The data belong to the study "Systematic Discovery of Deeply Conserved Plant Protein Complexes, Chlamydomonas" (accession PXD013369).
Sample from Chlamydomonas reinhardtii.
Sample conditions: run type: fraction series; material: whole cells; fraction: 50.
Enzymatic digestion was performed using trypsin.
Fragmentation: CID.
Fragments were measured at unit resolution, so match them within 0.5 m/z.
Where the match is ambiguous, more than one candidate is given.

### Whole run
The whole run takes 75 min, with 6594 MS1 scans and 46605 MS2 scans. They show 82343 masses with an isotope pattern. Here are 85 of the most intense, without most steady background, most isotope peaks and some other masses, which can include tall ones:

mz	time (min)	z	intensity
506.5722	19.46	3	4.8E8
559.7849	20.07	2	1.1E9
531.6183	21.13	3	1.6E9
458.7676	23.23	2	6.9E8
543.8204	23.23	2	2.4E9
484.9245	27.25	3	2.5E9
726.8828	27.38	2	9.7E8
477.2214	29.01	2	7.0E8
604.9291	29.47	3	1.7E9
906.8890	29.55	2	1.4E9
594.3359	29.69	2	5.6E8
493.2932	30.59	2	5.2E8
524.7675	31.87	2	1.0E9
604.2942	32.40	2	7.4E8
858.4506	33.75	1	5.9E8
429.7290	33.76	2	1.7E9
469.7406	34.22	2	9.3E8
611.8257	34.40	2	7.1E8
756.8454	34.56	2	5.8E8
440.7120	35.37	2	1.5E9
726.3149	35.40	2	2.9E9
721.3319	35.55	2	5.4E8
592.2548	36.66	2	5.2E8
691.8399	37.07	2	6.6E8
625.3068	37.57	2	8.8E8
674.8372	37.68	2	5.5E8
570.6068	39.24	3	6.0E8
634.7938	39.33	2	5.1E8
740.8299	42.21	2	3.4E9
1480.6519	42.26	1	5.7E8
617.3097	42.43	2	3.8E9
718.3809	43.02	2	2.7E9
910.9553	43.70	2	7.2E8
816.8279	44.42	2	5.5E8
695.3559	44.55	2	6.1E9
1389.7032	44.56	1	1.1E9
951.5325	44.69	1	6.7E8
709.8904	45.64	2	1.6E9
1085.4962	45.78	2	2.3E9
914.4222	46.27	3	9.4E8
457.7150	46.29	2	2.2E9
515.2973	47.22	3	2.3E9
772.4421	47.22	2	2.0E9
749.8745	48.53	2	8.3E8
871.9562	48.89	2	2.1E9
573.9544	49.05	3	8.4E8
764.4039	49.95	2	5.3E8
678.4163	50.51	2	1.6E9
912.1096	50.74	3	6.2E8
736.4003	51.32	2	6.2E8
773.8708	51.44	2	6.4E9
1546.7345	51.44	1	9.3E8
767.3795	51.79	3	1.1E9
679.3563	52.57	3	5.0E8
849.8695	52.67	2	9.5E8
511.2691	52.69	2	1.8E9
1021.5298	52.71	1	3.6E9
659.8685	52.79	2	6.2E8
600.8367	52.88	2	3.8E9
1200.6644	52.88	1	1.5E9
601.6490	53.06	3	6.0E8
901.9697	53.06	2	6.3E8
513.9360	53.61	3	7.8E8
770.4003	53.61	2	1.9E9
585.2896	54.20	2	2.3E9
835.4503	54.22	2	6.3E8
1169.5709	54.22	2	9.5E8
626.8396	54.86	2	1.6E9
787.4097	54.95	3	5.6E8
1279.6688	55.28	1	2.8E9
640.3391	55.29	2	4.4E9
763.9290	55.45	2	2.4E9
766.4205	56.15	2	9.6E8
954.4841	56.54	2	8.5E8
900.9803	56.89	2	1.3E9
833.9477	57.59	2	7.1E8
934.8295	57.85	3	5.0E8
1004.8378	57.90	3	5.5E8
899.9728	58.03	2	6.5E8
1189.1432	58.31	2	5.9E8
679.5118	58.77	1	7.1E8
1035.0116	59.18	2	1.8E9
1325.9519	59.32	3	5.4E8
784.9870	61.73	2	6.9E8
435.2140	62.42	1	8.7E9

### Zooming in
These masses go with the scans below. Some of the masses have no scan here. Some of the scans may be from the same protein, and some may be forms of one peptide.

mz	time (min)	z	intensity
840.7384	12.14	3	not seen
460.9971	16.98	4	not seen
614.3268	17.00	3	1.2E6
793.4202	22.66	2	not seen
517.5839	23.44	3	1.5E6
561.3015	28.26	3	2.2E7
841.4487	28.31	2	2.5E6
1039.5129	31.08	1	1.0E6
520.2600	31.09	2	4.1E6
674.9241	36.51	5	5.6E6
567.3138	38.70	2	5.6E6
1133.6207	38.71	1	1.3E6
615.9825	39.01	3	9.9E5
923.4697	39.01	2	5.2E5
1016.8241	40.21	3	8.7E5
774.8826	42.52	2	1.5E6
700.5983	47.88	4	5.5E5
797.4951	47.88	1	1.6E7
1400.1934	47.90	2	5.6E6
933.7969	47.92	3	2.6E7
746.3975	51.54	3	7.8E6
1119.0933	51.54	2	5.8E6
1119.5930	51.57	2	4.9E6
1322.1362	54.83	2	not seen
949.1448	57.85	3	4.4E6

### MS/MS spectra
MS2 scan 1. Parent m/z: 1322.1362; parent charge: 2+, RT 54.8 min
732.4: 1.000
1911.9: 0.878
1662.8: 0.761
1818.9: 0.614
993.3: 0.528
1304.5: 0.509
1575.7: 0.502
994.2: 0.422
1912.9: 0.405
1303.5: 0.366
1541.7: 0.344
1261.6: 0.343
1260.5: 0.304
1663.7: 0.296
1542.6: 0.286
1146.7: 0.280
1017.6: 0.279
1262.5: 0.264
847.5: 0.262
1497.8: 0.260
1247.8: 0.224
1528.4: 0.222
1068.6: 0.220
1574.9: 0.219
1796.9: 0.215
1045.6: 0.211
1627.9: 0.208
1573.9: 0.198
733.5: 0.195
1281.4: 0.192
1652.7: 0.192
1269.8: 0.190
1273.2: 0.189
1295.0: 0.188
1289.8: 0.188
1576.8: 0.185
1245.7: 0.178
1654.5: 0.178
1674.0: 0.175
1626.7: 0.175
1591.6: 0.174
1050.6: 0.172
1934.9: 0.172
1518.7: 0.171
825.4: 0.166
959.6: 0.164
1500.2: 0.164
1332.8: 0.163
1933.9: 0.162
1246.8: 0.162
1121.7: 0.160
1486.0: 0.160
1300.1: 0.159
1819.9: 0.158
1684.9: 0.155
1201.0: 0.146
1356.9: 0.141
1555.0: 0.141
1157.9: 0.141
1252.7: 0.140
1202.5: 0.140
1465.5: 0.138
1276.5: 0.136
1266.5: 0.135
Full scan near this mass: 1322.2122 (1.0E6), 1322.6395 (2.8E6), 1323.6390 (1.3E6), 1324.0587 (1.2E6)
ID: VGLGGVGVADGVSGWADEGIDPAEYPR 0.90
From: Protein-serine/threonine phosphatase (CHLRE_03g158050v5, A0A2K3DW70)
Peak annotations:
y6 732.4
y6 isotope 733.5
b10 825.4
y7 847.5
y9 1017.6
b13-H2O 1050.6
b13 1068.6
y10 1146.7
y11 1261.6
y11 isotope 1262.5
y12 1332.8
b17 1497.8
y13 1518.7
y14 1575.7
y14 isotope 1576.8
b18 1626.7
b18 isotope 1627.9
y15 1662.8
y15 isotope 1663.7
b20 1796.9
y17 1818.9
y17 isotope 1819.9
b21 1911.9
b21 isotope 1912.9
y18 1933.9
y18 isotope 1934.9

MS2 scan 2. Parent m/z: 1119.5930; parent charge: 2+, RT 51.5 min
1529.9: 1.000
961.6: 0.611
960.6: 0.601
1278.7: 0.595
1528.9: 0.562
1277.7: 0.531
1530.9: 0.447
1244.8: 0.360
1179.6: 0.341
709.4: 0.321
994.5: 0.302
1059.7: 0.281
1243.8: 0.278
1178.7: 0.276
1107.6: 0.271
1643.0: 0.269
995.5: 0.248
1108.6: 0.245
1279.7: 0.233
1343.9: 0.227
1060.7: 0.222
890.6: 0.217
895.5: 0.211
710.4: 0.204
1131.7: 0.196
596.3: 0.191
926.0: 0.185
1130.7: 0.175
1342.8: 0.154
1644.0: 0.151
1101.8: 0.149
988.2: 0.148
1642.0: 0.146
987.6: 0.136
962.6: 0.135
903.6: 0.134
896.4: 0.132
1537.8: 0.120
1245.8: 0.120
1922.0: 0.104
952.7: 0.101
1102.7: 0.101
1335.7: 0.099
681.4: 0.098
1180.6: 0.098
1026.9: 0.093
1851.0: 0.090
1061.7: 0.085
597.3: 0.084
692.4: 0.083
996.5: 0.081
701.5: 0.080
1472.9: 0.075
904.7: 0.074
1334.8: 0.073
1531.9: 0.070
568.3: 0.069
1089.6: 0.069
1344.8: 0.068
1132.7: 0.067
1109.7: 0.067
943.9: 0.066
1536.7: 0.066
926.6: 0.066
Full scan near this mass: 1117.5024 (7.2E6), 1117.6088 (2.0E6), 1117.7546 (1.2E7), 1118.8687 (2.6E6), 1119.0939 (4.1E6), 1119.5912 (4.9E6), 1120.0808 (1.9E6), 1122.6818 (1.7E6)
ID: ANSDAHIGEVLAVGSDVTLAVAK via the M+1 peak 0.95; AN[+0.9840]SDAHIGEVLAVGSDVTLAVAK 0.05
From: Uncharacterized protein (CHLRE_16g673729v5, A8J3C3)
Peak annotations, taking the likeliest candidate:
a6 568.3
b6 596.3
b6 isotope 597.3
a7 681.4
b7-NH3 692.4
y7 701.5
b7 709.4
b9 895.5
b9 isotope 896.4
y9 903.6
y9 isotope 904.7
y10 960.6
b10 994.5
y21++ 1026.9
y11 1059.7
y11 isotope 1060.7
b11-H2O 1089.6
b11 1107.6
y12 1130.7
b12 1178.7
y13 1243.8
b13 1277.7
b14 1334.8
y14 1342.8
y16 1528.9
b16 1536.7
y17 1642.0

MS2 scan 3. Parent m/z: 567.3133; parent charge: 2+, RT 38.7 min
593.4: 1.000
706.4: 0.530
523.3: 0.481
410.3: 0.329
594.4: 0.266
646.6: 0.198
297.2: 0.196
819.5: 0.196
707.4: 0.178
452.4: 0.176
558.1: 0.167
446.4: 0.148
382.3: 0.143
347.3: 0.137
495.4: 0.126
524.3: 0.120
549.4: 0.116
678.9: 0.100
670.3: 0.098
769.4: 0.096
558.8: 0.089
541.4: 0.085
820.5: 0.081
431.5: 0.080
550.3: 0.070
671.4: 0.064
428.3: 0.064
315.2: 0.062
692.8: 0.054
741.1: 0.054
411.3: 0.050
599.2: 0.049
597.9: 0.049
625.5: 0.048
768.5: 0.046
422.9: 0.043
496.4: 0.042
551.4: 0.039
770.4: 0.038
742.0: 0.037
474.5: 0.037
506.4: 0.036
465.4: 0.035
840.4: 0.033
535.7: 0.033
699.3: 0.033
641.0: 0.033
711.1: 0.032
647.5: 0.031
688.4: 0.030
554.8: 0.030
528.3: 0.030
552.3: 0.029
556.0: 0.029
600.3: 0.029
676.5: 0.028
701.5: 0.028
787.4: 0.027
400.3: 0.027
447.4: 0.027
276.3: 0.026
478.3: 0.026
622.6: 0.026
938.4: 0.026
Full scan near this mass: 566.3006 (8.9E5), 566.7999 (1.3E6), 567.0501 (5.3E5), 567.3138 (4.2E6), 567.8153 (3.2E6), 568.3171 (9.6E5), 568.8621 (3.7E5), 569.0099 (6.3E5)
ID: EGQIIFVAEK 0.99
From: Uncharacterized protein (CHLRE_16g673729v5, A8J3C3)
Peak annotations:
y2 276.3
b3-H2O or y5++ 297.2
b3 315.2
y3 347.3
a4 400.3
b4-H2O or y7++ 410.3
y4 446.4
y4 isotope 447.4
b5-H2O 523.3
b5 541.4
y5 593.4
y5 isotope 594.4
b6-H2O 670.3
y6 706.4
y6 isotope 707.4
b7-H2O 769.4
b7 787.4
y7 819.5
y7 isotope 820.5

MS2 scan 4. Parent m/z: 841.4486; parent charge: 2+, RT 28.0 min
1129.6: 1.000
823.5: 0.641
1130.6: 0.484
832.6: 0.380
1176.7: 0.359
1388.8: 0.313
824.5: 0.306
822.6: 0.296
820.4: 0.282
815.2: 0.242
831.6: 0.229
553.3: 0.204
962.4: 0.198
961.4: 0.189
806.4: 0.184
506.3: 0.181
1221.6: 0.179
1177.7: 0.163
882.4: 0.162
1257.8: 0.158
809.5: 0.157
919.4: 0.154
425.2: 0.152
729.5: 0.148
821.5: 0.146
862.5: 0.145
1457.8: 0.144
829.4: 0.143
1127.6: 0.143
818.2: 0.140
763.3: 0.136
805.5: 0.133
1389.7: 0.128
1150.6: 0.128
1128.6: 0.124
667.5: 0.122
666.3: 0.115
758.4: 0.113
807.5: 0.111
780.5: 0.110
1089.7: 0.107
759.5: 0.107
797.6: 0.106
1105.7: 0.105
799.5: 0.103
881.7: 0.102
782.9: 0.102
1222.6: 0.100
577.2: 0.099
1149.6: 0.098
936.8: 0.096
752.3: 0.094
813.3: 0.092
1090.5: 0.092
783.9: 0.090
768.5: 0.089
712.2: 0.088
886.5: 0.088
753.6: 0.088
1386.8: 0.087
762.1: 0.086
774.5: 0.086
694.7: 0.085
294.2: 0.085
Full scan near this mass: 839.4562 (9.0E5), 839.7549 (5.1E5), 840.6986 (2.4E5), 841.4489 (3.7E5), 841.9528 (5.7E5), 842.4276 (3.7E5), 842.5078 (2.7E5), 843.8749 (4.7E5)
ID: SHAEKPLVGSVAPDFK 0.99
From: Peroxiredoxin (thioredoxin peroxidase, Q9FE86)
Peak annotations:
y2 294.2
b4 425.2
y4 506.3
b5 553.3
y5 577.2
y14++ 729.5
y7 or b7 763.3
y8 820.4
y8 isotope 821.5
precursor-H2O++ 832.6
b8 862.5
y9 or b9 919.4
b11 1105.7
y11 1129.6
y11 isotope 1130.6
b12 1176.7
b12 isotope 1177.7
y12 1257.8
y13 1386.8
b14 1388.8
b14 isotope 1389.7
y14 1457.8

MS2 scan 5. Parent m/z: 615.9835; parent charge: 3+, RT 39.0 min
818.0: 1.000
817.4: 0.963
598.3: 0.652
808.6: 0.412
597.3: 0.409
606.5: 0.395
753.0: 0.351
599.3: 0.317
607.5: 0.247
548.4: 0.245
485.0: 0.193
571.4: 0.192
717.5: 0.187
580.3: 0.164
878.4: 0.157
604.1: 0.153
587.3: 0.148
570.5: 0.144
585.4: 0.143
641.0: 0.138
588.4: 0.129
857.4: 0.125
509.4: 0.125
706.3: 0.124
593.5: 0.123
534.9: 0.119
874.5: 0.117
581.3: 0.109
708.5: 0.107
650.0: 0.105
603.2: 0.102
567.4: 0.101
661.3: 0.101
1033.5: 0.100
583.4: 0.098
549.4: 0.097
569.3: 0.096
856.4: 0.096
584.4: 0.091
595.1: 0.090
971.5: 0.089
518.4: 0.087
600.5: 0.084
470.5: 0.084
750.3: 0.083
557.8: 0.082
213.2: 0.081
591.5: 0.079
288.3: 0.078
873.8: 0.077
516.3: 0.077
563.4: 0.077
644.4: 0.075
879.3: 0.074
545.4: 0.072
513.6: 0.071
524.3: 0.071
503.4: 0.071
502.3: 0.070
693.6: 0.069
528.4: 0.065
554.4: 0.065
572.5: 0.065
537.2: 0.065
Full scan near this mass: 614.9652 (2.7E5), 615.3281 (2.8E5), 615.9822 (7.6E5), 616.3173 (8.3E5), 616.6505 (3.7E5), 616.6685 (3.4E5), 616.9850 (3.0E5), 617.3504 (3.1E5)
ID: VLEAFTHVAGDSASSGGIK 0.99
From: CS domain-containing protein (CHLRE_17g711650v5, A0A2K3CPM2)
Peak annotations:
b2 213.2
b9++ 485.0
y16+++ 502.3
b10++ 513.6
y17+++ 545.4
y6 548.4
y6 isotope 549.4
y13++ 593.5
b13-H2O++ 641.0
b13++ 650.0
b6 661.3
b14++ 693.6
y8 706.3
y15++ 717.5
y16++ 753.0
y17-H2O++ 808.6
y17++ 817.4
y18++ 873.8
y10 878.4
y10 isotope 879.3

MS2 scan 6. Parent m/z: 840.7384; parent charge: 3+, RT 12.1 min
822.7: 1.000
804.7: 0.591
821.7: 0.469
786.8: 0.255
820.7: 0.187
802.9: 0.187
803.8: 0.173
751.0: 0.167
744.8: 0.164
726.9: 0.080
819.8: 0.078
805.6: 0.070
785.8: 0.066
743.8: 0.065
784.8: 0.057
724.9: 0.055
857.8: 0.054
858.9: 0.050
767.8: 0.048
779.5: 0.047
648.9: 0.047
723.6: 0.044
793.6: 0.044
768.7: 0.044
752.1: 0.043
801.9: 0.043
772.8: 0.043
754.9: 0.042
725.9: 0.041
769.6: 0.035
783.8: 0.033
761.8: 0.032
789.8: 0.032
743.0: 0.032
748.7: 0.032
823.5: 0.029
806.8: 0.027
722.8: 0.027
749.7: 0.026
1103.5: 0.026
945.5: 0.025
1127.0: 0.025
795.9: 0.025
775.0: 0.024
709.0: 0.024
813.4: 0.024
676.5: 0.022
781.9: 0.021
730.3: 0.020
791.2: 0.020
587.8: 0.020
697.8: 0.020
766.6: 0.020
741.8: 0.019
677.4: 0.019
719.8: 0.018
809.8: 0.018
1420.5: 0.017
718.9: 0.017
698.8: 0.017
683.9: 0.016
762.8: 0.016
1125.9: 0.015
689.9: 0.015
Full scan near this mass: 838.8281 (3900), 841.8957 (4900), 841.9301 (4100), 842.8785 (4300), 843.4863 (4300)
ID: no reliable match

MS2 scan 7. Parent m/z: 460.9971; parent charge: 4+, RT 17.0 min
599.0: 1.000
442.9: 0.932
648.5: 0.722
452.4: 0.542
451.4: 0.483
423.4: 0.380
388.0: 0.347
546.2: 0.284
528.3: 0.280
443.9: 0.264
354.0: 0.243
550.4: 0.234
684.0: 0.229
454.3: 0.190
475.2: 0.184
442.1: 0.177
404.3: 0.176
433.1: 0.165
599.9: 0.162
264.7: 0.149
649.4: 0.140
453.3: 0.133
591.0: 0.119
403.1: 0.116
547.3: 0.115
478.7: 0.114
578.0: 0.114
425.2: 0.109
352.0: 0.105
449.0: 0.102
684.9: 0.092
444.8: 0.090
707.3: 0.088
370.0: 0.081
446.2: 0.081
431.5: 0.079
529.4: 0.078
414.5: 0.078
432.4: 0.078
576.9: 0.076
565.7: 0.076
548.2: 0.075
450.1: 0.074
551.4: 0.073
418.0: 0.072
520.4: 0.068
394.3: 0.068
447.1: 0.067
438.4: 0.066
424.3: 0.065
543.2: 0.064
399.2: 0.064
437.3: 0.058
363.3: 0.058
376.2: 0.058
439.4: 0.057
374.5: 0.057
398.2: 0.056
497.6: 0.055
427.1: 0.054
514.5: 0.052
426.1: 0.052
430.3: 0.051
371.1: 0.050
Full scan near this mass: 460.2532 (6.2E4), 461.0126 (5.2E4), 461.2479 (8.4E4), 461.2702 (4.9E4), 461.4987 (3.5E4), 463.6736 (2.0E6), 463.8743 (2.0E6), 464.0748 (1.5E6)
ID: KPVEPHPQADPVAATQR 0.99
From: Protein-serine/threonine phosphatase (CHLRE_03g158050v5, A0A2K3DW70)
Peak annotations:
y3 404.3
b4-NH3 437.3
b4 454.3
y4 475.2
y5-H2O 528.3
y5-H2O isotope 529.4
y5 546.2
y5 isotope 547.3
b10++ 550.4
b11++ 599.0
b12++ 648.5
b13++ 684.0

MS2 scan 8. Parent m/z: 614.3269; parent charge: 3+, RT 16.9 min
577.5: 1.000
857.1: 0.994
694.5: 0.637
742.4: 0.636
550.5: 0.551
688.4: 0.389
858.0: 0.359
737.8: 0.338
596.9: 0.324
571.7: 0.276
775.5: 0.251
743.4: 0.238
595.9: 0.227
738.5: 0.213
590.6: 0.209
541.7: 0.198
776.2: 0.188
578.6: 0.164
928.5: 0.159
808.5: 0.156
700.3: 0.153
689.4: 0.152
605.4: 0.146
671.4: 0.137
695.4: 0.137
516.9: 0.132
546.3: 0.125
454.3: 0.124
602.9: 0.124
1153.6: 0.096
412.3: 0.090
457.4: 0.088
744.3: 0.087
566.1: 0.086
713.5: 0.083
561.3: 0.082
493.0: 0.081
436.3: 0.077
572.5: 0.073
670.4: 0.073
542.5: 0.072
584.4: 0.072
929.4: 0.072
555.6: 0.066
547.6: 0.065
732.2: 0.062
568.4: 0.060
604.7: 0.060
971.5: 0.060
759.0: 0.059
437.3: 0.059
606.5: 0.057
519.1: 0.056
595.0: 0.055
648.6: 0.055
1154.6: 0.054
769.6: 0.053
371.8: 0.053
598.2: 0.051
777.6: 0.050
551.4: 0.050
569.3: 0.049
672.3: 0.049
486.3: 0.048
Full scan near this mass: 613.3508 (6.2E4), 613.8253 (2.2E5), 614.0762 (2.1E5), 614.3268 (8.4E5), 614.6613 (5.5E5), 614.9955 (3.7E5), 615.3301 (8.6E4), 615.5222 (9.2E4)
The same neutral mass as scan 7, at another charge and at about the same time. Recurring here: that scan's b4, b10++, b12++ and y5.
ID: KPVEPHPQADPVAATQR 0.99
From: Protein-serine/threonine phosphatase (CHLRE_03g158050v5, A0A2K3DW70)
Peak annotations:
y7++ 371.8
b4-H2O 436.3
b4 454.3
b9++ 493.0
y5 546.3
b10++ 550.5
y16+++ 571.7
y11++ 577.5
b12++ 648.6
b6-H2O 670.4
b6-NH3 671.4
b6-NH3 isotope 672.3
b6 688.4
b6 isotope 689.4
y13++ 694.5
y7 742.4
y7 isotope 743.4
y14++ 759.0
y15++ 808.5
y16++ 857.1
y9 928.5
y9 isotope 929.4
y11 1153.6
y11 isotope 1154.6

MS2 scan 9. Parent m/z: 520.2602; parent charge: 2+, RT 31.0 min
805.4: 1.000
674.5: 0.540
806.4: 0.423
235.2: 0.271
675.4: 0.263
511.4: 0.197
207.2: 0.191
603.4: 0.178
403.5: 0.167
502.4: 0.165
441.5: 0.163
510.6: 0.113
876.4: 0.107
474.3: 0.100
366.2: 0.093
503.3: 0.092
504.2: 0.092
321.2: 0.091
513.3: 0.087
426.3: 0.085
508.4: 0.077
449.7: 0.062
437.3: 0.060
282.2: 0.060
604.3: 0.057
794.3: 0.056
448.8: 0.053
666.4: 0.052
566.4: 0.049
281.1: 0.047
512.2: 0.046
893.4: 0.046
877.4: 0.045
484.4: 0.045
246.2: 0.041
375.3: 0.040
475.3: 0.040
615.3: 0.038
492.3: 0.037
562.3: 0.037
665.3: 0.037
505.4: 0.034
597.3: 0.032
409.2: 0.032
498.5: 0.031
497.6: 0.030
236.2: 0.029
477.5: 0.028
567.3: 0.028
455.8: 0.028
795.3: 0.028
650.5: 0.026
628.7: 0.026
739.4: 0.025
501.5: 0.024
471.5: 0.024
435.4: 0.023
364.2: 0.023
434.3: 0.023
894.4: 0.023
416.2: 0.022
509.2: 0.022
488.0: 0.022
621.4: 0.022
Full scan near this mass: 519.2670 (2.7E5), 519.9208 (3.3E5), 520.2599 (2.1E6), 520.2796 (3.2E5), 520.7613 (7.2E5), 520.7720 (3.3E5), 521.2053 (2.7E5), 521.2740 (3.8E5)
ID: YAMAEVEVK 0.99
From: Uncharacterized protein (CHLRE_16g673729v5, A8J3C3)
Peak annotations:
a2 207.2
b2 235.2
y2 246.2
b3 366.2
y3 375.3
y7++ 403.5
a4 409.2
b4 437.3
y4 474.3
y4 isotope 475.3
precursor-H2O++ 511.4
b5 566.4
y5 603.4
y5 isotope 604.3
b6 665.3
y6 674.5
y6 isotope 675.4
b7 794.3
b7 isotope 795.3
y7 805.4
y7 isotope 806.4
y8 876.4
y8 isotope 877.4
b8 893.4
b8 isotope 894.4

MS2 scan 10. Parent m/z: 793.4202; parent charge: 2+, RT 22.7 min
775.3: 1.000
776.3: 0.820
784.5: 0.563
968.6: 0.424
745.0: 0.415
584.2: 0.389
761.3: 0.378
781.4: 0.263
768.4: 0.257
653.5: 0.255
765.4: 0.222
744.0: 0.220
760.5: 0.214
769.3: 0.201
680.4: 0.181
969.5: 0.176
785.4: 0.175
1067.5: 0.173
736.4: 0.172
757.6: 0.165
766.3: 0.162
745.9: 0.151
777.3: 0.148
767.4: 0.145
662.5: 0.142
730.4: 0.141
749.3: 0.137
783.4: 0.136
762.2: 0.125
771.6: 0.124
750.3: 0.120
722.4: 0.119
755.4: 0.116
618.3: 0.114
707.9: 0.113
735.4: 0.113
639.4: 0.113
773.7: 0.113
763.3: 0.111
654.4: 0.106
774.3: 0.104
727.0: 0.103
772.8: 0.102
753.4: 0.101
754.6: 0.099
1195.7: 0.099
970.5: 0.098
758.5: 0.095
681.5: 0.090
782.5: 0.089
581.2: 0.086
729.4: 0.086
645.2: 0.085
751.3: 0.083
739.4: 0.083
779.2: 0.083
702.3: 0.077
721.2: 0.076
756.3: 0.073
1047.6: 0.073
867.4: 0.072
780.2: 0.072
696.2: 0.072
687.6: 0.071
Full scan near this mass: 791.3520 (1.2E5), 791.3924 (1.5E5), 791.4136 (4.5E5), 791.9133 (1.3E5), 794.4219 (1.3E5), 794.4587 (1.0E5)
ID: YVQQVTVENHQLK 0.99
From: BHLH domain-containing protein (CHLRE_05g241636v5, A0A2K3DSI0)
Peak annotations:
b5 618.3
y5 639.4
y11++ 662.5
b6-NH3 702.3
y6 768.4
precursor-H2O++ 784.5
y7 867.4
y8 968.6
y8 isotope 969.5
y9 1067.5
y10 1195.7

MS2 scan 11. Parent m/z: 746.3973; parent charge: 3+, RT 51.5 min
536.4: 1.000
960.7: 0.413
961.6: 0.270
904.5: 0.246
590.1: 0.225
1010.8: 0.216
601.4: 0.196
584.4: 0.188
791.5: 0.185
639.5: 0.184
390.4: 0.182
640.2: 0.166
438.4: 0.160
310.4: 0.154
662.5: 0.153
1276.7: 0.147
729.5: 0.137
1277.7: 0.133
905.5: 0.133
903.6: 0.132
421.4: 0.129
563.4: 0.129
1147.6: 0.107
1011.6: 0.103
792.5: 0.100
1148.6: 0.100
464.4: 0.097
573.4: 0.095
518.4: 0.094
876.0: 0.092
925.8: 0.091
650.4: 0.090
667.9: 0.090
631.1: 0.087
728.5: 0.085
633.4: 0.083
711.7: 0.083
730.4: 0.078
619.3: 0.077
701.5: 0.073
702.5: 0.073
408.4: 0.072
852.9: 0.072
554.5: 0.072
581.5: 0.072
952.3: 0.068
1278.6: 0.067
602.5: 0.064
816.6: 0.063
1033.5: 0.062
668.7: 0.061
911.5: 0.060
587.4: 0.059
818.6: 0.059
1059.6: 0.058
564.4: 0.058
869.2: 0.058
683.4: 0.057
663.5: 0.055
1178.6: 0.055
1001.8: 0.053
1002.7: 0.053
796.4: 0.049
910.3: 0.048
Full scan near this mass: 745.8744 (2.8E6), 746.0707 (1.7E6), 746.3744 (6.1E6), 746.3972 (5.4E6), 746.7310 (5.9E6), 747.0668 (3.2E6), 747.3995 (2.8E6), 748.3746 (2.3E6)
ID: ANSDAHIGEVLAVGSDVTLAVAK 0.90
From: Uncharacterized protein (CHLRE_16g673729v5, A8J3C3)
Peak annotations:
b11++ 554.5
y6-H2O 584.4
b12++ 590.1
b13++ 639.5
b14++ 667.9
y7 701.5
b15++ 711.7
y8 816.6
b17++ 818.6
b18++ 869.2
y9 903.6
y19++ or b19++ 925.8
y10 960.7
y10 isotope 961.6
b21++ 1010.8
y11 1059.6
b12 1178.6

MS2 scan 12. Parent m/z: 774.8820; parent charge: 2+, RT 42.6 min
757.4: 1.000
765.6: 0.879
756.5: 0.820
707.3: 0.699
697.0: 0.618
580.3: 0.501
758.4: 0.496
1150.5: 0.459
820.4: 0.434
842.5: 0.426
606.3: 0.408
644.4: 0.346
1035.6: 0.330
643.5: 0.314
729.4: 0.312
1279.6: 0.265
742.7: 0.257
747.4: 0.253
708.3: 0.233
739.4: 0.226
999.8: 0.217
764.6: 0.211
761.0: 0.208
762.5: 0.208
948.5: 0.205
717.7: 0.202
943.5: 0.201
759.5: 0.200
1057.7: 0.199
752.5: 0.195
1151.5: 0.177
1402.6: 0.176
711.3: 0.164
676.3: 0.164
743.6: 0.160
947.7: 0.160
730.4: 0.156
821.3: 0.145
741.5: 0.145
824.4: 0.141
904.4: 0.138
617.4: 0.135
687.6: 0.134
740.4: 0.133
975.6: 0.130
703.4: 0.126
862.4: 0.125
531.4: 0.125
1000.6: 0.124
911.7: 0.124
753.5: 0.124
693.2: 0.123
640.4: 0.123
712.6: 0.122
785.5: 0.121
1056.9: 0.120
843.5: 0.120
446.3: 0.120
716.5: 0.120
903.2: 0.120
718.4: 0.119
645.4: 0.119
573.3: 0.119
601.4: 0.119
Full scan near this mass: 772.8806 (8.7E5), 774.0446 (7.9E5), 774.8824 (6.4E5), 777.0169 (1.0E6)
ID: GVLEDSQLTC[+57.0215]EGLK 0.99
From: Uncharacterized protein (CHLRE_01g013550v5, A0A2K3E5K1)
Peak annotations:
y4 446.3
a6 573.3
b6 601.4
y5 606.3
y11++ 640.4
y12++ 697.0
y6 707.3
y6 isotope 708.3
b7-H2O 711.3
b7 729.4
b7 isotope 730.4
precursor-H2O++ 765.6
y7 820.4
y7 isotope 821.3
b8-H2O 824.4
b8 842.5
b8 isotope 843.5
b9 943.5
y8 948.5
y9 1035.6
y10 1150.5
y10 isotope 1151.5
y11 1279.6
b13 1402.6

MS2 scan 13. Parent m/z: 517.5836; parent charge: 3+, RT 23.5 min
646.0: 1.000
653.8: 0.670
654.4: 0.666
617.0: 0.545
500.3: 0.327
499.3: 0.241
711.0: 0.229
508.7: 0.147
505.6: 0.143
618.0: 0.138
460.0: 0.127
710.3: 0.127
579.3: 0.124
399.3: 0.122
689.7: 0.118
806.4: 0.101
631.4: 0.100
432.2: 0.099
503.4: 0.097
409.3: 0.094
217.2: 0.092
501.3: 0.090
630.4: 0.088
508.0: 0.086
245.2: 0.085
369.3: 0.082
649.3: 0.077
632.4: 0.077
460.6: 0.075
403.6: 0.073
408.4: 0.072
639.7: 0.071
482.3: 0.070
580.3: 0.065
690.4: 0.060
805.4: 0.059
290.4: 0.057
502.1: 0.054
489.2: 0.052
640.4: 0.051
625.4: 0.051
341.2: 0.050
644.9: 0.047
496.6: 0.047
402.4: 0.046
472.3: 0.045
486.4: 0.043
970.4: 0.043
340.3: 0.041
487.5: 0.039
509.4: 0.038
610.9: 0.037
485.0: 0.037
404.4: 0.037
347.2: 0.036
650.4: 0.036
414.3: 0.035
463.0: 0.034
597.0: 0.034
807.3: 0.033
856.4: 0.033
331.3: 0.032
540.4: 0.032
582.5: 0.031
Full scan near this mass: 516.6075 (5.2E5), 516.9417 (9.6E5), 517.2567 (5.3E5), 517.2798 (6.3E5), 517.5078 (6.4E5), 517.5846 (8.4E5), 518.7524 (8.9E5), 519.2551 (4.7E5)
ID: unassigned

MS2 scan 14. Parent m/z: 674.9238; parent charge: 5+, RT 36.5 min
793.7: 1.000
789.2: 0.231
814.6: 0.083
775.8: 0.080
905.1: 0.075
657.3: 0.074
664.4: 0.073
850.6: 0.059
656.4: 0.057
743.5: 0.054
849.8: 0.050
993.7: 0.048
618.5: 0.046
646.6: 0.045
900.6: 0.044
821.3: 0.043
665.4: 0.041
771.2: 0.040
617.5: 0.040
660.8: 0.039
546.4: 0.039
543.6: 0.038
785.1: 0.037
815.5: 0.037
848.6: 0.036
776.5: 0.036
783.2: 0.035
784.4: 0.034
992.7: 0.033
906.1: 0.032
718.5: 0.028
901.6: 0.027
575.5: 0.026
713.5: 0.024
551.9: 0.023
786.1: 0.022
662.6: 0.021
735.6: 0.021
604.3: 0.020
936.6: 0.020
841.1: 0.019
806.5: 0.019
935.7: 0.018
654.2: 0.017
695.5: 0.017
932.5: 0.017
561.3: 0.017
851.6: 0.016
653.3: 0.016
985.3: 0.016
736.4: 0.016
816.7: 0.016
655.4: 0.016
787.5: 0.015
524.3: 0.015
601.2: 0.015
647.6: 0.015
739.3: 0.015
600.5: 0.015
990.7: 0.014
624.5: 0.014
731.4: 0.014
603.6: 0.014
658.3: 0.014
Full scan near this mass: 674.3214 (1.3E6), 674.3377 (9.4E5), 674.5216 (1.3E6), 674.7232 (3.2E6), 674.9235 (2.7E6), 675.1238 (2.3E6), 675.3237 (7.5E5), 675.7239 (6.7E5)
ID: not identified

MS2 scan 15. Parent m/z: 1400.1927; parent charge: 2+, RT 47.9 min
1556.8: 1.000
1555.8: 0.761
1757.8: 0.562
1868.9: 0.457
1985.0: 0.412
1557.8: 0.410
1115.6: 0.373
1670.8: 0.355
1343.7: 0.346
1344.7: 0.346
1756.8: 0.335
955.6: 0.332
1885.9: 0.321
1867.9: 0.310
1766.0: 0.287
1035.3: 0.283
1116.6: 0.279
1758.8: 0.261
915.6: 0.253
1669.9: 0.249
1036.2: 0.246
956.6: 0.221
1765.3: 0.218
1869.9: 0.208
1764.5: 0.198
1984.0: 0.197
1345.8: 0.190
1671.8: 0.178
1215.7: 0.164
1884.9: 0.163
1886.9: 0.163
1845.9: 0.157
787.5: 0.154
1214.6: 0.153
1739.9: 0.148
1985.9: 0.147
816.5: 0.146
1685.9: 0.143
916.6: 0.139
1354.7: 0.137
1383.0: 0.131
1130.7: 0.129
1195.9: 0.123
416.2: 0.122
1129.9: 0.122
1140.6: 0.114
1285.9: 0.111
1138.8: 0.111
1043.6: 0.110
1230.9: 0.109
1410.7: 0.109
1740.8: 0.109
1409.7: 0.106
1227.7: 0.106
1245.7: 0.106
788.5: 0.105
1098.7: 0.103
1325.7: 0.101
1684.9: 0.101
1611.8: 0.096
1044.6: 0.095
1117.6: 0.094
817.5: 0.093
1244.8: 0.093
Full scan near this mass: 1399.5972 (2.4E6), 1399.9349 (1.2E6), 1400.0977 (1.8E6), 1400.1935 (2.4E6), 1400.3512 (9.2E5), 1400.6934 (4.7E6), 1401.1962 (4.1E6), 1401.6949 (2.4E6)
ID: VLQAIQYVQSNPDEVC[+57.0215]PAGWKPGDK 0.90
From: Peroxiredoxin (thioredoxin peroxidase, Q9FE86)
Peak annotations:
y4 416.2
y7 787.5
b7 816.5
b7 isotope 817.5
b8 915.6
b8 isotope 916.6
y9 955.6
y9 isotope 956.6
b9 1043.6
y10 1115.6
y10 isotope 1116.6
b10 1130.7
y11 1214.6
b11-NH3 1227.7
b11 1244.8
y12-H2O 1325.7
y12 1343.7
y12 isotope 1344.7
y14 1555.8
y15 1669.9
b15 1684.9
y16-NH3 1739.9
y16-NH3 isotope 1740.8
y16 1756.8
y17-NH3 1867.9
y17 1884.9
y18 1984.0

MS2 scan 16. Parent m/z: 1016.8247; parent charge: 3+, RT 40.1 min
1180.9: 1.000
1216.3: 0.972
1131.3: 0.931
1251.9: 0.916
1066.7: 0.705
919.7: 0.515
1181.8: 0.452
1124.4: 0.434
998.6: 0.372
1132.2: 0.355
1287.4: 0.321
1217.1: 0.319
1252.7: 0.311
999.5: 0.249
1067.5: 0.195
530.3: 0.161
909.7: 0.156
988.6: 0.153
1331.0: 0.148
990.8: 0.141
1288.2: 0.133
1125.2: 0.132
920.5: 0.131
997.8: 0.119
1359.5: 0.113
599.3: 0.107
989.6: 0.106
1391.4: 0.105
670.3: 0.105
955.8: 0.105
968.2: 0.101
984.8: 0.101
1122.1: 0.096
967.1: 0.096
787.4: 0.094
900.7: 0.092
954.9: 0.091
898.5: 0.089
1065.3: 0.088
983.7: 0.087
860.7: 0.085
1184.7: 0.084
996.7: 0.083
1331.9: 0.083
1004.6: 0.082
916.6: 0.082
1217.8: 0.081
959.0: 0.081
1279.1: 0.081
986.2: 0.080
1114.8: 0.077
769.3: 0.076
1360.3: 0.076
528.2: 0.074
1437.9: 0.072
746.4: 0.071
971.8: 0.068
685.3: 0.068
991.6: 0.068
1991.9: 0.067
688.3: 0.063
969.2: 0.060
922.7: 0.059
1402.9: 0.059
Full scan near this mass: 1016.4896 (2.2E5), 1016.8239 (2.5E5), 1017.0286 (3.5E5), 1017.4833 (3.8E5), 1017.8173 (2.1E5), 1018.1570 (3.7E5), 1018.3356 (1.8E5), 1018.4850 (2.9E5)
ID: ATASGSAAAVEPAAASTSETVLEEEPKEESK via the M+1 peak 0.90
From: CS domain-containing protein (CHLRE_17g711650v5, A0A2K3CPM2)
Peak annotations:
b7-H2O 528.2
b8-H2O 599.3
b9-H2O 670.3
b9 688.3
b10-H2O 769.3
b10 787.4
b11-H2O 898.5
y20++ 1066.7
y21-H2O++ 1122.1
y21++ 1131.3
y22++ 1180.9
y23++ 1216.3
y10 1217.8
y24++ 1251.9
y25++ 1287.4
y26++ 1331.0
y27++ 1359.5
y28++ 1402.9

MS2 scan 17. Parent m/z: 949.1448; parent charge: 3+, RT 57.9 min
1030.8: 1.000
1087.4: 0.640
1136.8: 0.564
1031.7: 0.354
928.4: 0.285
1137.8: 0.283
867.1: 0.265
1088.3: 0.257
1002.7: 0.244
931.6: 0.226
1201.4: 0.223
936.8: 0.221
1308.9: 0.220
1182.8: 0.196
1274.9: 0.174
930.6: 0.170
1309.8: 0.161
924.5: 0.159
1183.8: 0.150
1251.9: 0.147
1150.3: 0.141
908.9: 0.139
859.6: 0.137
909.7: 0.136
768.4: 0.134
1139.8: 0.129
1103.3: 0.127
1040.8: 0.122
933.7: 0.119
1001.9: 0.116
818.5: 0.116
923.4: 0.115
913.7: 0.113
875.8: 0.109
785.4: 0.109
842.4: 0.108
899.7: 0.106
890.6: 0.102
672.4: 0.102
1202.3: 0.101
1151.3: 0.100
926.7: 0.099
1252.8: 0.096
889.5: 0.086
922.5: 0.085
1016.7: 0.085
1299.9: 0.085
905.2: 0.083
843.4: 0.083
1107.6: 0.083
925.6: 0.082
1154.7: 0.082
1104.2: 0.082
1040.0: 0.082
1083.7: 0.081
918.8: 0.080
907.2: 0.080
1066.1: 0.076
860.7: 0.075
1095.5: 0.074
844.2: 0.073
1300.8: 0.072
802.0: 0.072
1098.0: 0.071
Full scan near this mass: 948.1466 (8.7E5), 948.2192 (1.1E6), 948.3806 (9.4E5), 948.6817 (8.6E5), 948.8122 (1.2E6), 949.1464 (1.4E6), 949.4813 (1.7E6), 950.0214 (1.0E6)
ID: DINTEVLGVSVDSQFTHLAWIQTDR via the M+1 peak 0.98
From: Peroxiredoxin (thioredoxin peroxidase, Q9FE86)
Peak annotations:
b6 672.4
b7-NH3 768.4
b7 785.4
y13++ 802.0
y6 818.5
b8 842.4
y14++ 859.6
y7 889.5
y15++ 908.9
y17++ 1001.9
y18++ 1030.8
y19++ 1087.4
b20-H2O++ 1098.0
y20++ 1136.8
y9 1139.8
y21++ 1201.4
y22++ 1251.9
y23++ 1308.9

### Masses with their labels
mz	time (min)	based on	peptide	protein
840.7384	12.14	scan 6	unknown	-
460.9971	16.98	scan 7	KPVEPHPQADPVAATQR	Protein-serine/threonine phosphatase (A0A2K3DW70)
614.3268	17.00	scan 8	KPVEPHPQADPVAATQR	Protein-serine/threonine phosphatase (A0A2K3DW70)
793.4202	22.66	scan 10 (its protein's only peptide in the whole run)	YVQQVTVENHQLK	BHLH domain-containing protein (A0A2K3DSI0) (rests on one peptide)
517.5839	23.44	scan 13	unknown	-
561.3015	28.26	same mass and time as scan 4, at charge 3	SHAEKPLVGSVAPDFK	thioredoxin peroxidase
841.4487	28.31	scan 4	SHAEKPLVGSVAPDFK	thioredoxin peroxidase
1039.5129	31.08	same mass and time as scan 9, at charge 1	YAMAEVEVK	Uncharacterized protein (A8J3C3)
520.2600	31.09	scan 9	YAMAEVEVK	Uncharacterized protein (A8J3C3)
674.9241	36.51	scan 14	unknown	-
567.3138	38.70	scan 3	EGQIIFVAEK	Uncharacterized protein (A8J3C3)
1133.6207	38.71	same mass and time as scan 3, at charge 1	EGQIIFVAEK	Uncharacterized protein (A8J3C3)
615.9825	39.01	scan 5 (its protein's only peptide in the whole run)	VLEAFTHVAGDSASSGGIK	CS domain-containing protein (A0A2K3CPM2) (rests on one peptide)
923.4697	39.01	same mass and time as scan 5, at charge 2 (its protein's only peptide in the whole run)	VLEAFTHVAGDSASSGGIK	CS domain-containing protein (A0A2K3CPM2) (rests on one peptide)
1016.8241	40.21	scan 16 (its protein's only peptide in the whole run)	ATASGSAAAVEPAAASTSETVLEEEPKEESK via the M+1 peak	CS domain-containing protein (A0A2K3CPM2) (rests on one peptide)
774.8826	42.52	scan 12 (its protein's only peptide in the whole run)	GVLEDSQLTC[+57.0215]EGLK	Uncharacterized protein (A0A2K3E5K1) (rests on one peptide)
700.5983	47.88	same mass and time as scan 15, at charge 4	VLQAIQYVQSNPDEVC[+57.0215]PAGWKPGDK	thioredoxin peroxidase
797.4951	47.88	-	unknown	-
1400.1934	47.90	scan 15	VLQAIQYVQSNPDEVC[+57.0215]PAGWKPGDK	thioredoxin peroxidase
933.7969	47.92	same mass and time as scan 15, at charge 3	VLQAIQYVQSNPDEVC[+57.0215]PAGWKPGDK	thioredoxin peroxidase
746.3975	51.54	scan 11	ANSDAHIGEVLAVGSDVTLAVAK	Uncharacterized protein (A8J3C3)
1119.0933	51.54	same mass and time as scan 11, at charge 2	ANSDAHIGEVLAVGSDVTLAVAK	Uncharacterized protein (A8J3C3)
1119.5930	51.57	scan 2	ANSDAHIGEVLAVGSDVTLAVAK via the M+1 peak	Uncharacterized protein (A8J3C3)
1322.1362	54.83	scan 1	VGLGGVGVADGVSGWADEGIDPAEYPR	Protein-serine/threonine phosphatase (A0A2K3DW70)
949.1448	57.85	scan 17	DINTEVLGVSVDSQFTHLAWIQTDR via the M+1 peak	thioredoxin peroxidase

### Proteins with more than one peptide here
- Scans 1, 7 and 8: 2 peptides of Protein-serine/threonine phosphatase (CHLRE_03g158050v5, A0A2K3DW70). These scans cover residues 1171-1187 and 1344-1370 of its 1663 residues.
- Scans 2, 3, 9 and 11: 3 peptides of Uncharacterized protein (CHLRE_16g673729v5, A8J3C3). These scans cover residues 72-94 and 103-121 of its 128 residues.
- Scans 4, 15 and 17: 3 peptides of Peroxiredoxin (thioredoxin peroxidase, Q9FE86). These scans cover residues 39-54, 105-129 and 195-219 of its 235 residues.
- Scans 5 and 16: 2 peptides of CS domain-containing protein (CHLRE_17g711650v5, A0A2K3CPM2). These scans cover residues 61-79 and 142-172 of its 343 residues.